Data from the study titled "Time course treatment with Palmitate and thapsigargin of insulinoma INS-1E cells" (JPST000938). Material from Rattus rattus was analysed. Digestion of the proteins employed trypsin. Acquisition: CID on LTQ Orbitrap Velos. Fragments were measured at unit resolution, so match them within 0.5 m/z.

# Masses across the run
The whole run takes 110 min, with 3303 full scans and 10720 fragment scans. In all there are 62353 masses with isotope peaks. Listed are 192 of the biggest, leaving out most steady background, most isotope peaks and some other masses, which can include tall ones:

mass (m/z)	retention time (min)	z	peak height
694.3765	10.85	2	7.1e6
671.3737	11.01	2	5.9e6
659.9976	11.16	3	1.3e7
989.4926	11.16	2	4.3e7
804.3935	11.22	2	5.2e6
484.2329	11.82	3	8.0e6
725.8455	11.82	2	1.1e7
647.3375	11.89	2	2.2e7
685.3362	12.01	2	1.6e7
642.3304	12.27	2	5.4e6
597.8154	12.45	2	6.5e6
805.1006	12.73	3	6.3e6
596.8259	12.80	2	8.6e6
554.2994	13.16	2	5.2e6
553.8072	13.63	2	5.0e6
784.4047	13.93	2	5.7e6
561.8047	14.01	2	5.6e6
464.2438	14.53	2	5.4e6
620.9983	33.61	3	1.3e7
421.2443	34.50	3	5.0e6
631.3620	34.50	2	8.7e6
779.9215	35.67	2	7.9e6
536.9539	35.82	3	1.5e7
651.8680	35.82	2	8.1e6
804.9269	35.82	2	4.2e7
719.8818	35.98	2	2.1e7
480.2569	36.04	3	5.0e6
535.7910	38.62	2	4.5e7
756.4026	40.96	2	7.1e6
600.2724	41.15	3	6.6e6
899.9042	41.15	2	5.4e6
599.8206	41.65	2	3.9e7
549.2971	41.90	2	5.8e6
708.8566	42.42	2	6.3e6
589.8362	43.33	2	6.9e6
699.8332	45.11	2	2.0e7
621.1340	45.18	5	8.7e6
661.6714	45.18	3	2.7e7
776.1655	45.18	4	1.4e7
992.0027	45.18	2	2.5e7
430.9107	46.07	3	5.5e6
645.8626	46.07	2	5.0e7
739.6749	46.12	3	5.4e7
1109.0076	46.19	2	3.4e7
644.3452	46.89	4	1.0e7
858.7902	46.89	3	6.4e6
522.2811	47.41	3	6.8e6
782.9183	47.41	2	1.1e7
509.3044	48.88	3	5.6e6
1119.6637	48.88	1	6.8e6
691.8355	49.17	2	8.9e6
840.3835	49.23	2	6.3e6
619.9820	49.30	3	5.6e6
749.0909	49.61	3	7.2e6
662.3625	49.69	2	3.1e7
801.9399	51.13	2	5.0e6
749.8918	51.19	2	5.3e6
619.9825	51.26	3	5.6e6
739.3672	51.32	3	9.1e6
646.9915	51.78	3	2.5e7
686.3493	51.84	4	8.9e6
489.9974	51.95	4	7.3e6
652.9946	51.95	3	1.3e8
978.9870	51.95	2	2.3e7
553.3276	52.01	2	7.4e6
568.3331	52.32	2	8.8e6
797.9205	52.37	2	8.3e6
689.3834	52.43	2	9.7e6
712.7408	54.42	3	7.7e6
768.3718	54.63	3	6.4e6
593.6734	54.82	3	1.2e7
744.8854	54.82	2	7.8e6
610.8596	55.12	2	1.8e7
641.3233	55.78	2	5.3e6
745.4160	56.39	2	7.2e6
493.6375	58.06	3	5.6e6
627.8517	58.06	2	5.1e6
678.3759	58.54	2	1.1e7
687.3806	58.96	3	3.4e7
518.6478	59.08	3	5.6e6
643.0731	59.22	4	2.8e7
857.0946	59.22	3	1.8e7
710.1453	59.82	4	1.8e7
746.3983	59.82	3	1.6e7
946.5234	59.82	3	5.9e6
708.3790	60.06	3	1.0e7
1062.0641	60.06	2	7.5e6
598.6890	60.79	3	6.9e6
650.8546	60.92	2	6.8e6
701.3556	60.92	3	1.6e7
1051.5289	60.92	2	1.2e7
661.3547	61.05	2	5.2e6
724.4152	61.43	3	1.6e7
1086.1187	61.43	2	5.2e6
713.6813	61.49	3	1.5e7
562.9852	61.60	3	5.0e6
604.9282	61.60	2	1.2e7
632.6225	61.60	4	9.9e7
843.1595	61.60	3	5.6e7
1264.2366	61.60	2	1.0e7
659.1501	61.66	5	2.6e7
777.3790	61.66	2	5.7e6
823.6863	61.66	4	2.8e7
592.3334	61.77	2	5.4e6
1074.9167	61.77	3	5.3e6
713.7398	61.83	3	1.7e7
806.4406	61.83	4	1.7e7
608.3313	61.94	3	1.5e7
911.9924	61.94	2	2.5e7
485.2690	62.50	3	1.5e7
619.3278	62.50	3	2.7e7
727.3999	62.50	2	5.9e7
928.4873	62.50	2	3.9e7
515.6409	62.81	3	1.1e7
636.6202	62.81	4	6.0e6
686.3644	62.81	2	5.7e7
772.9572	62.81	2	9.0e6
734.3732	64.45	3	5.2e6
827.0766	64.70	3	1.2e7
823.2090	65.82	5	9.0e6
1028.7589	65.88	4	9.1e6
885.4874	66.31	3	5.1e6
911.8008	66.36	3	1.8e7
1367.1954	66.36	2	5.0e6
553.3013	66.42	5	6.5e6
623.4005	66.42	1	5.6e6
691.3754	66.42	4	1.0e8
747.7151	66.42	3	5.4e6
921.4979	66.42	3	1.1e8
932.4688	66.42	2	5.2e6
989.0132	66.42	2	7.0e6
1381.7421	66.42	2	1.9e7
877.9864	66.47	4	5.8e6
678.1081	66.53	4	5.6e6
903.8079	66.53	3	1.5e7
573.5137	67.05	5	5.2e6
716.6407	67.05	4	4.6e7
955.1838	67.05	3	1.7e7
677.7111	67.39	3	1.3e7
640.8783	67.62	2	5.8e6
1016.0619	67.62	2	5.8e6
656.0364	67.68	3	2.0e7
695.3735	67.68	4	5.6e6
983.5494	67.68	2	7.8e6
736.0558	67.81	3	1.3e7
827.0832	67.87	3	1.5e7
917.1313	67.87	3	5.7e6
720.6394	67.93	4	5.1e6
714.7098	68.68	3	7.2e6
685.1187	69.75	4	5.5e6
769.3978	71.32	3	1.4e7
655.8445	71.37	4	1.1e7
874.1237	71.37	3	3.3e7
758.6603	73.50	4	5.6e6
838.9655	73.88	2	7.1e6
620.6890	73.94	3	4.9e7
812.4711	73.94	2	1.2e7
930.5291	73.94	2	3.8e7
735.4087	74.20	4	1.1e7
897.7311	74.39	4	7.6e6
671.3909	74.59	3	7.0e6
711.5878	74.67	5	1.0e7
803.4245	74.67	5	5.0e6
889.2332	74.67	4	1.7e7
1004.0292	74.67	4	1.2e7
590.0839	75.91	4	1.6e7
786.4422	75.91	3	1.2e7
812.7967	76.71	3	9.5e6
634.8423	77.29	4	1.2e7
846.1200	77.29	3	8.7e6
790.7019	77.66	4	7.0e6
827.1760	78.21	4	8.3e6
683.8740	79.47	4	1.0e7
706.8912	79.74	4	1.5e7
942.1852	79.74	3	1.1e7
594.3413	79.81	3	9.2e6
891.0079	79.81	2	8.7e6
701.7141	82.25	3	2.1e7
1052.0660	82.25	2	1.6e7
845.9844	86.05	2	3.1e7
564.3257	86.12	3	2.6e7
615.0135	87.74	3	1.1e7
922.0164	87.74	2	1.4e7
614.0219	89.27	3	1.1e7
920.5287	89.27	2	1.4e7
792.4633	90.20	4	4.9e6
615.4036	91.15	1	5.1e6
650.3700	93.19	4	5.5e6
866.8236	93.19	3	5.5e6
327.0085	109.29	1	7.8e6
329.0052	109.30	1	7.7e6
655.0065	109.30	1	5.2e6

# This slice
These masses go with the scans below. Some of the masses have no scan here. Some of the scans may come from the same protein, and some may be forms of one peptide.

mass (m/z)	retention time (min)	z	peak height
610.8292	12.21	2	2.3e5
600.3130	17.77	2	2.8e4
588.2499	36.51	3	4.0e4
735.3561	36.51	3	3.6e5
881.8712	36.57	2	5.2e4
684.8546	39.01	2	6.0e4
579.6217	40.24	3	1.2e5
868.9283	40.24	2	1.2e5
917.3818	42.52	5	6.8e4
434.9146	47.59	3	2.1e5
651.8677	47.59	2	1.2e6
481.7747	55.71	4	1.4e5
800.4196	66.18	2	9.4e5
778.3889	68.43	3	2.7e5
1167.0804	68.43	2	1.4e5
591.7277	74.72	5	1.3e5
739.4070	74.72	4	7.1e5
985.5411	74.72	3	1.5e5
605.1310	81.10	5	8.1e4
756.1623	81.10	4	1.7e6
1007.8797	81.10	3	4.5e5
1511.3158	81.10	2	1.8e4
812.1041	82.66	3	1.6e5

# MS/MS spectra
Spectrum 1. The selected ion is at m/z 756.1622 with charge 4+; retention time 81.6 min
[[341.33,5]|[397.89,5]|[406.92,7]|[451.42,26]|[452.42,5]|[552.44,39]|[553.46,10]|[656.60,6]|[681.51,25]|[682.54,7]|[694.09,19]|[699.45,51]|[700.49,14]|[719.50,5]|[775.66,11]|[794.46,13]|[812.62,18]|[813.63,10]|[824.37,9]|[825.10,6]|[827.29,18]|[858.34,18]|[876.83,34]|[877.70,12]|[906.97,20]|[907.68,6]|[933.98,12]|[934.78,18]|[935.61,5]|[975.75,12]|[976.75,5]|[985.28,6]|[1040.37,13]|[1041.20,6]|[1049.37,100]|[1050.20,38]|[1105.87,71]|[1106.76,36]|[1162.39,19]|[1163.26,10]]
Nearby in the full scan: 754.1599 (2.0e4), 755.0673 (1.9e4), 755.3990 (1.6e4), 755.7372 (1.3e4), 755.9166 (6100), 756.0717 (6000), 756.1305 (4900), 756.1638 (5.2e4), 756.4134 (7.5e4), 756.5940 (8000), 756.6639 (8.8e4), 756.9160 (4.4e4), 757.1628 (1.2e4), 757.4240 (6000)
Best match: (+304.21)-ETLVYLTHLDYVDTEIIM(+15.99)TK(+304.21) (0.90)
Ion assignments:
b_15²⁺	1049.37
b_16²⁺	1105.87
y_3	699.45
y_2	552.44
b_12²⁺	876.83
y_1	451.42
y_3-H2O	681.51
b_17²⁺	1162.39
b_11²⁺	827.29
y_4	812.62
y_3+i	700.49
b_15-H2O²⁺	1040.37
y_4-H2O	794.46
b_14-H2O²⁺	975.75
b_13²⁺	933.98
y_4+i	813.63
y_2+i	553.46
y_4²⁺	406.92
y_5-H2O	907.68
y_1+i	452.42
a_4	719.50

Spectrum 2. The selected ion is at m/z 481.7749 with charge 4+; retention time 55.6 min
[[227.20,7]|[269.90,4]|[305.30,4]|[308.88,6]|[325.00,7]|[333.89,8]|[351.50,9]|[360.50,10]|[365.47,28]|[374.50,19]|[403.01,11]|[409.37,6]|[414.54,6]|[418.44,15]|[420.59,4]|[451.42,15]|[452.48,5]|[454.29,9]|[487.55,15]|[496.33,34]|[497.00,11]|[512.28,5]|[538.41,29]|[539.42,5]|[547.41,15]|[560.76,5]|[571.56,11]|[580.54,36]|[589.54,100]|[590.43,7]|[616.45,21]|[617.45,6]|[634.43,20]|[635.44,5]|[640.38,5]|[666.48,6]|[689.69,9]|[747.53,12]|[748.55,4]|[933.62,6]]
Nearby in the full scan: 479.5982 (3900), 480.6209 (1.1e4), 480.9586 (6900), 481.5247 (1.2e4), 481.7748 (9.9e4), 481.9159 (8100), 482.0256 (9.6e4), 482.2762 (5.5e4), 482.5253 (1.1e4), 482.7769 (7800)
Best match: (+304.21)-LESLEDTHMIK(+304.21) (0.35)
Ion assignments:
y_7²⁺	589.54
y_7-H2O²⁺	580.54
b_6²⁺	496.33
b_3-H2O	616.45
b_3	634.43
b_4²⁺	374.50
b_2	547.41
y_1	451.42
b_1	418.44
b_6-H2O²⁺	487.55
b_4	747.53
y_9²⁺	689.69
b_3-H2O+i	617.45
y_5	933.62
y_1+i	452.48
b_3+i	635.44
b_4+i	748.55

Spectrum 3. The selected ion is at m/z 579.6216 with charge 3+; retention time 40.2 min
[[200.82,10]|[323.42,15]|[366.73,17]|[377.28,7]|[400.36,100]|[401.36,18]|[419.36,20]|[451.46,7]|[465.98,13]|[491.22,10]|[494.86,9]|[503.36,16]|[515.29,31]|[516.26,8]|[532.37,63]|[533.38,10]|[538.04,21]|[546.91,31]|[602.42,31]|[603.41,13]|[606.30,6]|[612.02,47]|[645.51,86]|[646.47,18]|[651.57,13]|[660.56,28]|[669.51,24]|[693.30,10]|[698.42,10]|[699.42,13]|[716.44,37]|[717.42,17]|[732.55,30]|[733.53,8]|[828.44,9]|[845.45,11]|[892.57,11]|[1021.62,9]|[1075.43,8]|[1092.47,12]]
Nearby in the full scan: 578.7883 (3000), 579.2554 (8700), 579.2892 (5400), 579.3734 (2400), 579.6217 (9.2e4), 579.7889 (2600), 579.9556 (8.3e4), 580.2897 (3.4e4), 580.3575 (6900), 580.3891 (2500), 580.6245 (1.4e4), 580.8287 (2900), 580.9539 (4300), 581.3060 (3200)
Best match: (+304.21)-NLLSC(+57.02)ENSDPGAR (0.99)
Ion assignments:
y_4	400.36
b_3	645.51
b_2	532.37
b_8²⁺	612.02
y_7	716.44
y_6	602.42
y_10²⁺	546.91
y_5	515.29
b_4	732.55
b_9²⁺	669.51
y_10-H2O²⁺	538.04
b_1	419.36
b_3+i	646.47
y_4+i	401.36
y_7+i	717.42
y_9²⁺	503.36
b_3²⁺	323.42
y_7-NH3	699.42
y_10	1092.47
y_8	845.45
b_5	892.57
y_7-H2O	698.42
b_2+i	533.38
y_4²⁺	200.82
y_8-NH3	828.44
b_6	1021.62
b_4+i	733.53
y_5+i	516.26
y_10-NH3	1075.43

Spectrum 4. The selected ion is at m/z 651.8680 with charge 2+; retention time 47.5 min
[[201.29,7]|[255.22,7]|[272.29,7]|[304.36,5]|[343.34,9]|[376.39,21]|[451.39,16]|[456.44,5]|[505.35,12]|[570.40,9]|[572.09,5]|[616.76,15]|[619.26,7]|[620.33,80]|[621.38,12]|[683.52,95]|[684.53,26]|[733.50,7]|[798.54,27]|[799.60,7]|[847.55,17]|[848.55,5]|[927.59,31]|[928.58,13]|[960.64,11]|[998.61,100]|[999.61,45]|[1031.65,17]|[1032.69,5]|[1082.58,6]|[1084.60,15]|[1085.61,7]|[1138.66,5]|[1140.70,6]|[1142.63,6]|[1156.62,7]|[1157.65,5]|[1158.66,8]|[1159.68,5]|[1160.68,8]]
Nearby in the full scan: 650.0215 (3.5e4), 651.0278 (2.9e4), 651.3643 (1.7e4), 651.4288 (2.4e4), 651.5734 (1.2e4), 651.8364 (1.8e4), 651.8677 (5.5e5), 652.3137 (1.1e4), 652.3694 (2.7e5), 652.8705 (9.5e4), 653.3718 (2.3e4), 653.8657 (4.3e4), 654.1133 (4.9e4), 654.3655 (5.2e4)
Best match: (+304.21)-AEDLNIAPR (0.99)
Ion assignments:
y_6	683.52
b_3	620.33
y_8	927.59
y_7	798.54
y_6+i	684.53
b_1	376.39
b_7	1031.65
b_5	847.55
y_8+i	928.58
b_2	505.35
b_3+i	621.38
b_6	960.64
y_5	570.40
y_3	343.34
y_2-NH3	255.22
y_7+i	799.60
y_2	272.29
b_4	733.50
b_7+i	1032.69
b_5+i	848.55
y_4	456.44

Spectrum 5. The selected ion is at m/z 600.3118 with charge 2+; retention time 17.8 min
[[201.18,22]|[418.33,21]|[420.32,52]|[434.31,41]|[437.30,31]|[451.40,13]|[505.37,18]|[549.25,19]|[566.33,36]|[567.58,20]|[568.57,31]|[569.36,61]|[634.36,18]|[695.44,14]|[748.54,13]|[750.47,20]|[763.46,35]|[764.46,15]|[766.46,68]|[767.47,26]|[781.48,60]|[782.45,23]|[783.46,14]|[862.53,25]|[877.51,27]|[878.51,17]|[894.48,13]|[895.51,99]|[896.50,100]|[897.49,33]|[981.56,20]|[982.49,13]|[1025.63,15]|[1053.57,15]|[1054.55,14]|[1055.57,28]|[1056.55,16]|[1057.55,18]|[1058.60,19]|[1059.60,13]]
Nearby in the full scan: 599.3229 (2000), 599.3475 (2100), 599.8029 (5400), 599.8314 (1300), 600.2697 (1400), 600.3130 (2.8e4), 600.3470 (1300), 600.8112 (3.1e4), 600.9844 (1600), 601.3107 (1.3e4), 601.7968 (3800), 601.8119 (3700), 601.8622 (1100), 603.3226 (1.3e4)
Best match: (+304.21)-EAEEVYR (0.99)
Ion assignments:
y_6	766.46
y_3-NH3	420.32
b_1	434.31
y_4	566.33
b_4	763.46
y_3	437.30
y_6+i	767.47
b_5	862.53
y_4-NH3	549.25
b_3	634.36
b_2	505.37
b_4+i	764.46
b_6	1025.63
y_5	695.44

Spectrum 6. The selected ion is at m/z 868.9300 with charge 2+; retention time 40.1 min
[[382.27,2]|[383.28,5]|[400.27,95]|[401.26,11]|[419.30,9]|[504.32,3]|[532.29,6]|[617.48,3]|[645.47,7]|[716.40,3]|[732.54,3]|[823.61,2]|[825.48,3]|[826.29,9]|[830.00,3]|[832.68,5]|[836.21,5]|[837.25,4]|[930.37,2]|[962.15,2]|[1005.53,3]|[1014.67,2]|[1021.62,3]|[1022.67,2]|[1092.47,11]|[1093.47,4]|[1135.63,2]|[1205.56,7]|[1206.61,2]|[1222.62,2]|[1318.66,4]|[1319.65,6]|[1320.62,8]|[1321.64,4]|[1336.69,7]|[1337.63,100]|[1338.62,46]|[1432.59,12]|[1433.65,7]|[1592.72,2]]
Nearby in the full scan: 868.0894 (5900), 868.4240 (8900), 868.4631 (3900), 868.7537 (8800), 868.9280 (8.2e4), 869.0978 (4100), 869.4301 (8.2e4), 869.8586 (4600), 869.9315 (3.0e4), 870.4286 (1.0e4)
The same neutral mass as scan 3, at another charge and at about the same time. The peaks in common include scan 3's b_1, b_2, b_3, b_4, b_6, y_4, y_7 and y_10.
Best match: (+304.21)-NLLSC(+57.02)ENSDPGAR (0.99)
Ion assignments:
b_9	1337.63
y_4	400.27
b_9+i	1338.62
y_4+i	401.26
y_10	1092.47
b_1	419.30
b_9-NH3	1320.62
b_3	645.47
b_2	532.29
b_9-H2O	1319.65
y_4-NH3	383.28
y_10+i	1093.47
b_9-NH3+i	1321.64
y_12	1318.66
b_6	1021.62
a_2	504.32
b_4	732.54
a_3	617.48
y_9	1005.53
y_7	716.40
b_7	1135.63
y_4-H2O	382.27
b_6+i	1022.67
b_8	1222.62

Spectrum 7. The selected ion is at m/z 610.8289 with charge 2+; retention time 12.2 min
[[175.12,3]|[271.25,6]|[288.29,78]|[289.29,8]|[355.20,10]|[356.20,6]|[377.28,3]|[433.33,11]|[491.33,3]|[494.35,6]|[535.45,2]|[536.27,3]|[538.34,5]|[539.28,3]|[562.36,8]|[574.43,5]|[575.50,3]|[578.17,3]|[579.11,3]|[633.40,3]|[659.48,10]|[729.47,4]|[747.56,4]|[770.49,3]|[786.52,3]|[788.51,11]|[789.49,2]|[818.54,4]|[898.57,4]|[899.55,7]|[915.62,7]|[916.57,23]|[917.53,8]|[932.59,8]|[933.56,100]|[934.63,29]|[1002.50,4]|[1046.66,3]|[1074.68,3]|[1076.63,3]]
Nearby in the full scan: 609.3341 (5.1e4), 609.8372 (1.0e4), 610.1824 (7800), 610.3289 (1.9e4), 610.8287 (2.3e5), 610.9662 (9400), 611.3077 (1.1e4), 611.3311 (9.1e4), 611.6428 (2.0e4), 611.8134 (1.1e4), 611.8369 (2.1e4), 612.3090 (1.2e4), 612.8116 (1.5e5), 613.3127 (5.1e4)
Best match: (+304.21)-QEANADLR (0.99)
Ion assignments:
b_6	933.56
y_2	288.29
b_6+i	934.63
b_6-NH3	916.57
b_1	433.33
y_7	788.51
y_6	659.48
b_2	562.36
b_6-NH3+i	917.53
b_6-H2O	915.62
y_2-NH3	271.25
b_4-H2O	729.47
b_4	747.56
b_5	818.54
b_3	633.40
y_1	175.12
y_7-H2O	770.49
b_7	1046.66
y_7+i	789.49

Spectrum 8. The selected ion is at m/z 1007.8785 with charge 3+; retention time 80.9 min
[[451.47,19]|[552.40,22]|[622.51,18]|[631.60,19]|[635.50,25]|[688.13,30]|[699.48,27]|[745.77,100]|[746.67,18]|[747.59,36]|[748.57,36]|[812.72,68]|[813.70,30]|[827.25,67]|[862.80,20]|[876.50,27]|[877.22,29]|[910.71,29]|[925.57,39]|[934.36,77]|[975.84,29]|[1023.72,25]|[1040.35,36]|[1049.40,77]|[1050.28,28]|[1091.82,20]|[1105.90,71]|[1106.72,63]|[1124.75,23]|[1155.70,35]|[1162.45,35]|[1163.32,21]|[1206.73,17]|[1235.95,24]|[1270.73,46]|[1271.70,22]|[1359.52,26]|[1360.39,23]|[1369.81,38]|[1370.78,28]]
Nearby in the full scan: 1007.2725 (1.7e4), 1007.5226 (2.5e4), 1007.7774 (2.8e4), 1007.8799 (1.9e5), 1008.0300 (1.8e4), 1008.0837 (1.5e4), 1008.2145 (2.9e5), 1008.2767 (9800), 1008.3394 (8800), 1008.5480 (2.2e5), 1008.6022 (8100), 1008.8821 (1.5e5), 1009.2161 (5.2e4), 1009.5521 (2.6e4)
Same neutral mass as scan 1, in a different charge state. Recurring here: that scan's b_13²⁺, b_15²⁺, b_16²⁺, b_17²⁺, y_1, y_2, y_3 and y_4.
Best match: (+304.21)-ETLVYLTHLDYVDTEIIM(+15.99)TK(+304.21) (0.99)
Ion assignments:
b_10²⁺	745.77
b_15²⁺	1049.40
b_13²⁺	934.36
b_16²⁺	1105.90
y_4	812.72
b_11²⁺	827.25
y_8	1270.73
y_5	925.57
y_9	1369.81
b_4	747.59
b_17²⁺	1162.45
y_7	1155.70
y_4+i	813.70
b_9²⁺	688.13
b_14-H2O²⁺	975.84
b_5	910.71
y_9+i	1370.78
b_12²⁺	876.50
y_3	699.48
b_6	1023.72
b_18²⁺	1235.95
b_7	1124.75
y_8+i	1271.70
y_2	552.40
b_8²⁺	631.60
y_1	451.47

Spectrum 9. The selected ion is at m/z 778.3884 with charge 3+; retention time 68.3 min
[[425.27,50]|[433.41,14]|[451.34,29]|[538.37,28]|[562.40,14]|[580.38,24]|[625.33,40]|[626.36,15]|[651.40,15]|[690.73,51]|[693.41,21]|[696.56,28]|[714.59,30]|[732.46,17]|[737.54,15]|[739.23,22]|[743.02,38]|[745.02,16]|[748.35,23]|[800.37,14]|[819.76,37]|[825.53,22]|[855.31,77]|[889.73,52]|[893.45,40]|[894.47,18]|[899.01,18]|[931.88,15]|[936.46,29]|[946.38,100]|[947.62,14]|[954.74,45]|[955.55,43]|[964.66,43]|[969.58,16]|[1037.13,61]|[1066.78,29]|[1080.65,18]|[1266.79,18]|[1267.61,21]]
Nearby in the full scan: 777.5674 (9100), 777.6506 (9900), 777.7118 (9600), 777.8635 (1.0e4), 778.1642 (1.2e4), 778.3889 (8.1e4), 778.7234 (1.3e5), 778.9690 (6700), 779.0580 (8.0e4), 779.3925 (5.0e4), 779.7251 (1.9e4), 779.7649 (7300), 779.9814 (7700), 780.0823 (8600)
Best match: (+304.21)-QW(+31.99)LEASSQLEEASIYSR (0.85)
Ion assignments:
b_12²⁺	855.31
b_13-H2O²⁺	889.73
b_9²⁺	690.73
y_3	425.27
y_8 or b_14²⁺	954.74
b_5	964.66
b_4	893.45
y_5	625.33
b_11²⁺	819.76
y_6	696.56
y_4	538.37
y_7	825.53
b_4+i	894.47
b_8	1266.79
y_5+i	626.36
b_2	651.40
b_1	433.41

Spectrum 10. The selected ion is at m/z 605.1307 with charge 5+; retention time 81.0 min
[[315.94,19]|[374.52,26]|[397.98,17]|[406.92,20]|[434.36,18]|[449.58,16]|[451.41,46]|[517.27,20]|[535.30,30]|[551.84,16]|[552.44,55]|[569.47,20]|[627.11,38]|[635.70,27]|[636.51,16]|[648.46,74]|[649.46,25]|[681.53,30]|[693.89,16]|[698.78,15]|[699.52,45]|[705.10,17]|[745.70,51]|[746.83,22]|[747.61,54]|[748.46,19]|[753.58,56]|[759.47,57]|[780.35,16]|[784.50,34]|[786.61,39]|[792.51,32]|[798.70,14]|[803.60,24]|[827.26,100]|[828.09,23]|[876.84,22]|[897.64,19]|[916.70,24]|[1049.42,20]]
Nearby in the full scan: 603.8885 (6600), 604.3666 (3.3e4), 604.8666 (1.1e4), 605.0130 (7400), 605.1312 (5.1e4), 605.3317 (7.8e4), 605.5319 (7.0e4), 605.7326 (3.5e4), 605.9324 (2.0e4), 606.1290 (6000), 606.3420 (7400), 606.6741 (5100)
Same neutral mass as scan 1, in a different charge state. The peaks in common include scan 1's b_11²⁺, b_12²⁺, b_15²⁺, y_1, y_2, y_3 and y_4²⁺.
Best match: (+304.21)-ETLVYLTHLDYVDTEIIM(+15.99)TK(+304.21) (0.99)
Ion assignments:
b_11²⁺	827.26
b_3	648.46
y_16³⁺	759.47
y_2	552.44
b_4	747.61
b_10²⁺	745.70
y_1	451.41
y_3	699.52
y_17³⁺	792.51
b_2	535.30
y_3-H2O	681.53
b_3+i	649.46
b_12²⁺	876.84
y_4²⁺	406.92
b_15²⁺	1049.42
b_2-H2O	517.27
b_4+i	748.46
b_1	434.36
y_15³⁺	705.10

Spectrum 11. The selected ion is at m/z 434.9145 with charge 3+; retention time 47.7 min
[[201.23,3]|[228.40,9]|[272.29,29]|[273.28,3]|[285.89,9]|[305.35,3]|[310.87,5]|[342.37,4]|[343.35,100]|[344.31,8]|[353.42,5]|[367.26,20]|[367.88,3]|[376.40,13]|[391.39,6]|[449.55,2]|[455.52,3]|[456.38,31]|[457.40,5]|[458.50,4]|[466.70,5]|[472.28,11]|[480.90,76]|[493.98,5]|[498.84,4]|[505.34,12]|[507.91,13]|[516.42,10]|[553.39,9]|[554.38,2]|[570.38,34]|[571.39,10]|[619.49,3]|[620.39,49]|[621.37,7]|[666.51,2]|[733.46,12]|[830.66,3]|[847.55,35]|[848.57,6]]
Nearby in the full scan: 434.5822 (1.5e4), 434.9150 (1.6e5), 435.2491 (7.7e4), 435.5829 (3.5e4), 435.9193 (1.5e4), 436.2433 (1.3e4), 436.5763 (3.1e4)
Same neutral mass as scan 4, in a different charge state and at about the same time. The peaks in common include that scan's b_2, b_3, b_4, b_5, y_2, y_3, y_4 and y_5.
Best match: (+304.21)-AEDLNIAPR (0.99)
Ion assignments:
y_3	343.35
b_6²⁺	480.90
b_3	620.39
b_5	847.55
y_5	570.38
y_4	456.38
y_2	272.29
b_4²⁺	367.26
b_1	376.40
b_4	733.46
b_2	505.34
b_7²⁺	516.42
y_5+i	571.39
y_5-NH3	553.39
y_5²⁺	285.89
b_3+i	621.37
b_5+i	848.57
y_4+i	457.40
y_6²⁺	342.37
y_5-NH3+i	554.38
y_6-NH3	666.51

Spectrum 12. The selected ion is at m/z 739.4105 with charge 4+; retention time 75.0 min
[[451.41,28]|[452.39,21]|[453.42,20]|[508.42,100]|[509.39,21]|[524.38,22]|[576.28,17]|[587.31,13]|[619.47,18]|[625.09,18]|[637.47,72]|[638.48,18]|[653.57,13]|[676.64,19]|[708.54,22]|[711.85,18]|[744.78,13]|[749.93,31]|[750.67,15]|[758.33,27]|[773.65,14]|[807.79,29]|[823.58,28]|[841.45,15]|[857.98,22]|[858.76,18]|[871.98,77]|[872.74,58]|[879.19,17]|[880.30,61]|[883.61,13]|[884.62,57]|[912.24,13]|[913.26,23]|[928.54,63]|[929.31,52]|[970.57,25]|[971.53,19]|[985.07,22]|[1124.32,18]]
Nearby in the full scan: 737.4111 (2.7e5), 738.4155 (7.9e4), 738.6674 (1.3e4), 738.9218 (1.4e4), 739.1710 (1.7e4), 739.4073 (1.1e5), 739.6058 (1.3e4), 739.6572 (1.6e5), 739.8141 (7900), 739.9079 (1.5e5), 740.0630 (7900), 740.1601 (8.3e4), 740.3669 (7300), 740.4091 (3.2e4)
Best match: (+304.21)-EK(+304.21)VGEVTYVELLM(+31.99)DAEGK(+304.21) (0.90)
Ion assignments:
y_2	508.42
b_10²⁺	871.98
y_3	637.47
b_11²⁺	928.54
b_9²⁺	807.79
y_1	451.41
y_5	823.58
b_12²⁺	985.07
y_4	708.54
y_2+i	509.39
b_7²⁺	676.64
y_3+i	638.48
y_3-H2O	619.47
b_14²⁺	1124.32
y_17³⁺	841.45

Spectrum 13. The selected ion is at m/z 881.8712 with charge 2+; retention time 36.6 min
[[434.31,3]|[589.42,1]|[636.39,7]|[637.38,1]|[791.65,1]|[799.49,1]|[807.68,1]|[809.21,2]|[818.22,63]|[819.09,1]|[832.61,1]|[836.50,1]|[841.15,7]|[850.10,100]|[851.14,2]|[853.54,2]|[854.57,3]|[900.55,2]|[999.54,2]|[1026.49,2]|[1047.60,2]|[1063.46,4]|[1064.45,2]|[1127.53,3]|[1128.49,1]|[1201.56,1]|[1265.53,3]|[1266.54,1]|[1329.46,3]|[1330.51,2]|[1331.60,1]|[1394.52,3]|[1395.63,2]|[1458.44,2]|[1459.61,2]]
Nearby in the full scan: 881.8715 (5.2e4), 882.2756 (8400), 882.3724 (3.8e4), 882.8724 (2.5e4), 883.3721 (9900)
Best match: (+304.21)-ESDTYFC(+57.02)M(+15.99)SM(+15.99)R (0.90)
Ion assignments:
b_3	636.39
b_1	434.31
y_10	1329.46
y_8	1127.53
y_10+i	1330.51
b_6	1047.60
b_5	900.55
b_3+i	637.38
y_8+i	1128.49

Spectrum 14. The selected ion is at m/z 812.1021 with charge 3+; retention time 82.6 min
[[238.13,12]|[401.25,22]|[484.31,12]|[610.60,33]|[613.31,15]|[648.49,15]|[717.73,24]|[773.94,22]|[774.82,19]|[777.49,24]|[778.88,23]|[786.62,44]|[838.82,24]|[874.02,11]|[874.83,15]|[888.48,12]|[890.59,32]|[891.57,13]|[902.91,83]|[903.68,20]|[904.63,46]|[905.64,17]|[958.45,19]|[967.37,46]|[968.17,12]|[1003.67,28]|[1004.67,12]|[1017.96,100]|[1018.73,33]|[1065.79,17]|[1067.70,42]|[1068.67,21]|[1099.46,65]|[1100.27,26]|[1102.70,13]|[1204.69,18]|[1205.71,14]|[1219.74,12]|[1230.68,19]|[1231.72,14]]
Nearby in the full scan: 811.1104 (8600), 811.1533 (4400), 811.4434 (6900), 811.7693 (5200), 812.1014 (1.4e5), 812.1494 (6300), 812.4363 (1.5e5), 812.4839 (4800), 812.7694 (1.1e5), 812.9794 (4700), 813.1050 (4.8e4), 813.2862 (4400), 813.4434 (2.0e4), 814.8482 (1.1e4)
Best match: (+304.21)-DLDELIVQHYTELTTAIR (0.90)
Ion assignments:
y_8	904.63
y_9	1067.70
b_5	890.59
b_6	1003.67
b_4	777.49
y_9+i	1068.67
b_8	1230.68
y_10	1204.69
y_8+i	905.64
b_3	648.49
y_10+i	1205.71
b_8+i	1231.72
b_5+i	891.57
b_7	1102.70
b_6+i	1004.67

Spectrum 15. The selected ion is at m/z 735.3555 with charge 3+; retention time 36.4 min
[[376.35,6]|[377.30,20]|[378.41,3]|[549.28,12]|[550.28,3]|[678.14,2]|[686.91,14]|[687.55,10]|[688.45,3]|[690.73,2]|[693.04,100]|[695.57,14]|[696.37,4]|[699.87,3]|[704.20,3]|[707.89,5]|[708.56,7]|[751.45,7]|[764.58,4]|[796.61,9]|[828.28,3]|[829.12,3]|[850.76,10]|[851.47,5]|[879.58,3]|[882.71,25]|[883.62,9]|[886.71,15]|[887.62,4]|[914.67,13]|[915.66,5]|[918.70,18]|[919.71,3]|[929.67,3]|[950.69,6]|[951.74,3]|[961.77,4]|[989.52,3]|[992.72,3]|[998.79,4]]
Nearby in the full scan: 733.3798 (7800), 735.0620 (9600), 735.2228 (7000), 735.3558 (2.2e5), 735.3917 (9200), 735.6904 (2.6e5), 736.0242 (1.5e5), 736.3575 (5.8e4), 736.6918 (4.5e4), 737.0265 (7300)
Best match: (+304.21)-AM(+15.99)LDQLM(+15.99)GTSRDGDTTR (0.90)
Ion assignments:
b_10²⁺	693.04
y_3	377.30
b_14²⁺	914.67
y_5	549.28
b_4	751.45
b_1	376.35
b_6	992.72
y_3+i	378.41
y_5+i	550.28
b_5	879.58

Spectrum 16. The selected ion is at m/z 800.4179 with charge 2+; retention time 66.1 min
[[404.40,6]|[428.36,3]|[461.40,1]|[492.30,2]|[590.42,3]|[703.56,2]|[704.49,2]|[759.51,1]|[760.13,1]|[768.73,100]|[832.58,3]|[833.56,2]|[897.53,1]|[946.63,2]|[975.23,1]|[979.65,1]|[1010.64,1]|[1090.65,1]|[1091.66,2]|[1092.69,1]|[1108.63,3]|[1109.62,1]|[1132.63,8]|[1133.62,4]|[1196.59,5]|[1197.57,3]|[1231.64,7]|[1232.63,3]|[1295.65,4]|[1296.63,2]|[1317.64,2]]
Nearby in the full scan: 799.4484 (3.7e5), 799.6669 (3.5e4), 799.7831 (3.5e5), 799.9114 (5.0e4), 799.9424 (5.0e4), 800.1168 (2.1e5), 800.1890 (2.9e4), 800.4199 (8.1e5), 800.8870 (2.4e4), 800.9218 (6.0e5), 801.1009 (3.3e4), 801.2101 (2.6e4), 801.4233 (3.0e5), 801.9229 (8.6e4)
Best match: (+304.21)-VGEIEFEGLM(+15.99)R (0.99)
Ion assignments:
y_6	768.73
b_1	404.40
y_10	1196.59
b_3	590.42
y_10+i	1197.57
b_5	832.58
b_7	1108.63
b_4	703.56
b_7+i	1109.62
b_7-H2O	1090.65
b_2	461.40
b_6	979.65

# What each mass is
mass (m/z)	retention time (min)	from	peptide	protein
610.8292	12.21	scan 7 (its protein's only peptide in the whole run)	(+304.21)-QEANADLR	Nectin2 (rests on one peptide)
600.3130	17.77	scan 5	(+304.21)-EAEEVYR	Luc7l2
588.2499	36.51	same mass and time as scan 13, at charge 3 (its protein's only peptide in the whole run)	(+304.21)-ESDTYFC(+57.02)M(+15.99)SM(+15.99)R	Pam (rests on one peptide)
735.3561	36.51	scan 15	(+304.21)-AM(+15.99)LDQLM(+15.99)GTSRDGDTTR	Luc7l2
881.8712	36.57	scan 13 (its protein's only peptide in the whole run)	(+304.21)-ESDTYFC(+57.02)M(+15.99)SM(+15.99)R	Pam (rests on one peptide)
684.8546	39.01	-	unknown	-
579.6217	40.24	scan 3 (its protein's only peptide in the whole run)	(+304.21)-NLLSC(+57.02)ENSDPGAR	Gad1 (rests on one peptide)
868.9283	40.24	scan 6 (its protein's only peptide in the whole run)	(+304.21)-NLLSC(+57.02)ENSDPGAR	Gad1 (rests on one peptide)
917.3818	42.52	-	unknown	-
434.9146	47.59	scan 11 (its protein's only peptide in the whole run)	(+304.21)-AEDLNIAPR	Ado (rests on one peptide)
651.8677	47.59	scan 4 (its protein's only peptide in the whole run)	(+304.21)-AEDLNIAPR	Ado (rests on one peptide)
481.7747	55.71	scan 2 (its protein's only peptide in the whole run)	(+304.21)-LESLEDTHMIK(+304.21) (only a guess)	Trib1, if the peptide is right (rests on one peptide)
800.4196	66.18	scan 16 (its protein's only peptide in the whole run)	(+304.21)-VGEIEFEGLM(+15.99)R	Add3 (rests on one peptide)
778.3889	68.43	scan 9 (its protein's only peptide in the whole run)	(+304.21)-QW(+31.99)LEASSQLEEASIYSR	Abhd16a (rests on one peptide)
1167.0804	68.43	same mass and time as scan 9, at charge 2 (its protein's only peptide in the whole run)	(+304.21)-QW(+31.99)LEASSQLEEASIYSR	Abhd16a (rests on one peptide)
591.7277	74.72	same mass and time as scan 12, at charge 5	(+304.21)-EK(+304.21)VGEVTYVELLM(+31.99)DAEGK(+304.21)	Hnrnpm
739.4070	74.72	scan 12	(+304.21)-EK(+304.21)VGEVTYVELLM(+31.99)DAEGK(+304.21)	Hnrnpm
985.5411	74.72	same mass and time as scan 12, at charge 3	(+304.21)-EK(+304.21)VGEVTYVELLM(+31.99)DAEGK(+304.21)	Hnrnpm
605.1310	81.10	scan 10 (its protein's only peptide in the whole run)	(+304.21)-ETLVYLTHLDYVDTEIIM(+15.99)TK(+304.21)	Xpo1 (rests on one peptide)
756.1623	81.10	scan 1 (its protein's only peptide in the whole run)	(+304.21)-ETLVYLTHLDYVDTEIIM(+15.99)TK(+304.21)	Xpo1 (rests on one peptide)
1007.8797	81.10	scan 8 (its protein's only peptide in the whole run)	(+304.21)-ETLVYLTHLDYVDTEIIM(+15.99)TK(+304.21)	Xpo1 (rests on one peptide)
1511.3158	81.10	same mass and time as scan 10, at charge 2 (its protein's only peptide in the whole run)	(+304.21)-ETLVYLTHLDYVDTEIIM(+15.99)TK(+304.21)	Xpo1 (rests on one peptide)
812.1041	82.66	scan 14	(+304.21)-DLDELIVQHYTELTTAIR	Exoc4

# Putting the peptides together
- Scans 5 and 15: 2 peptides of RNA-binding protein Luc7-like (Luc7l2, B2RYP6, Rattus norvegicus). These scans cover residues 9-25 and 168-174 of its 392 residues.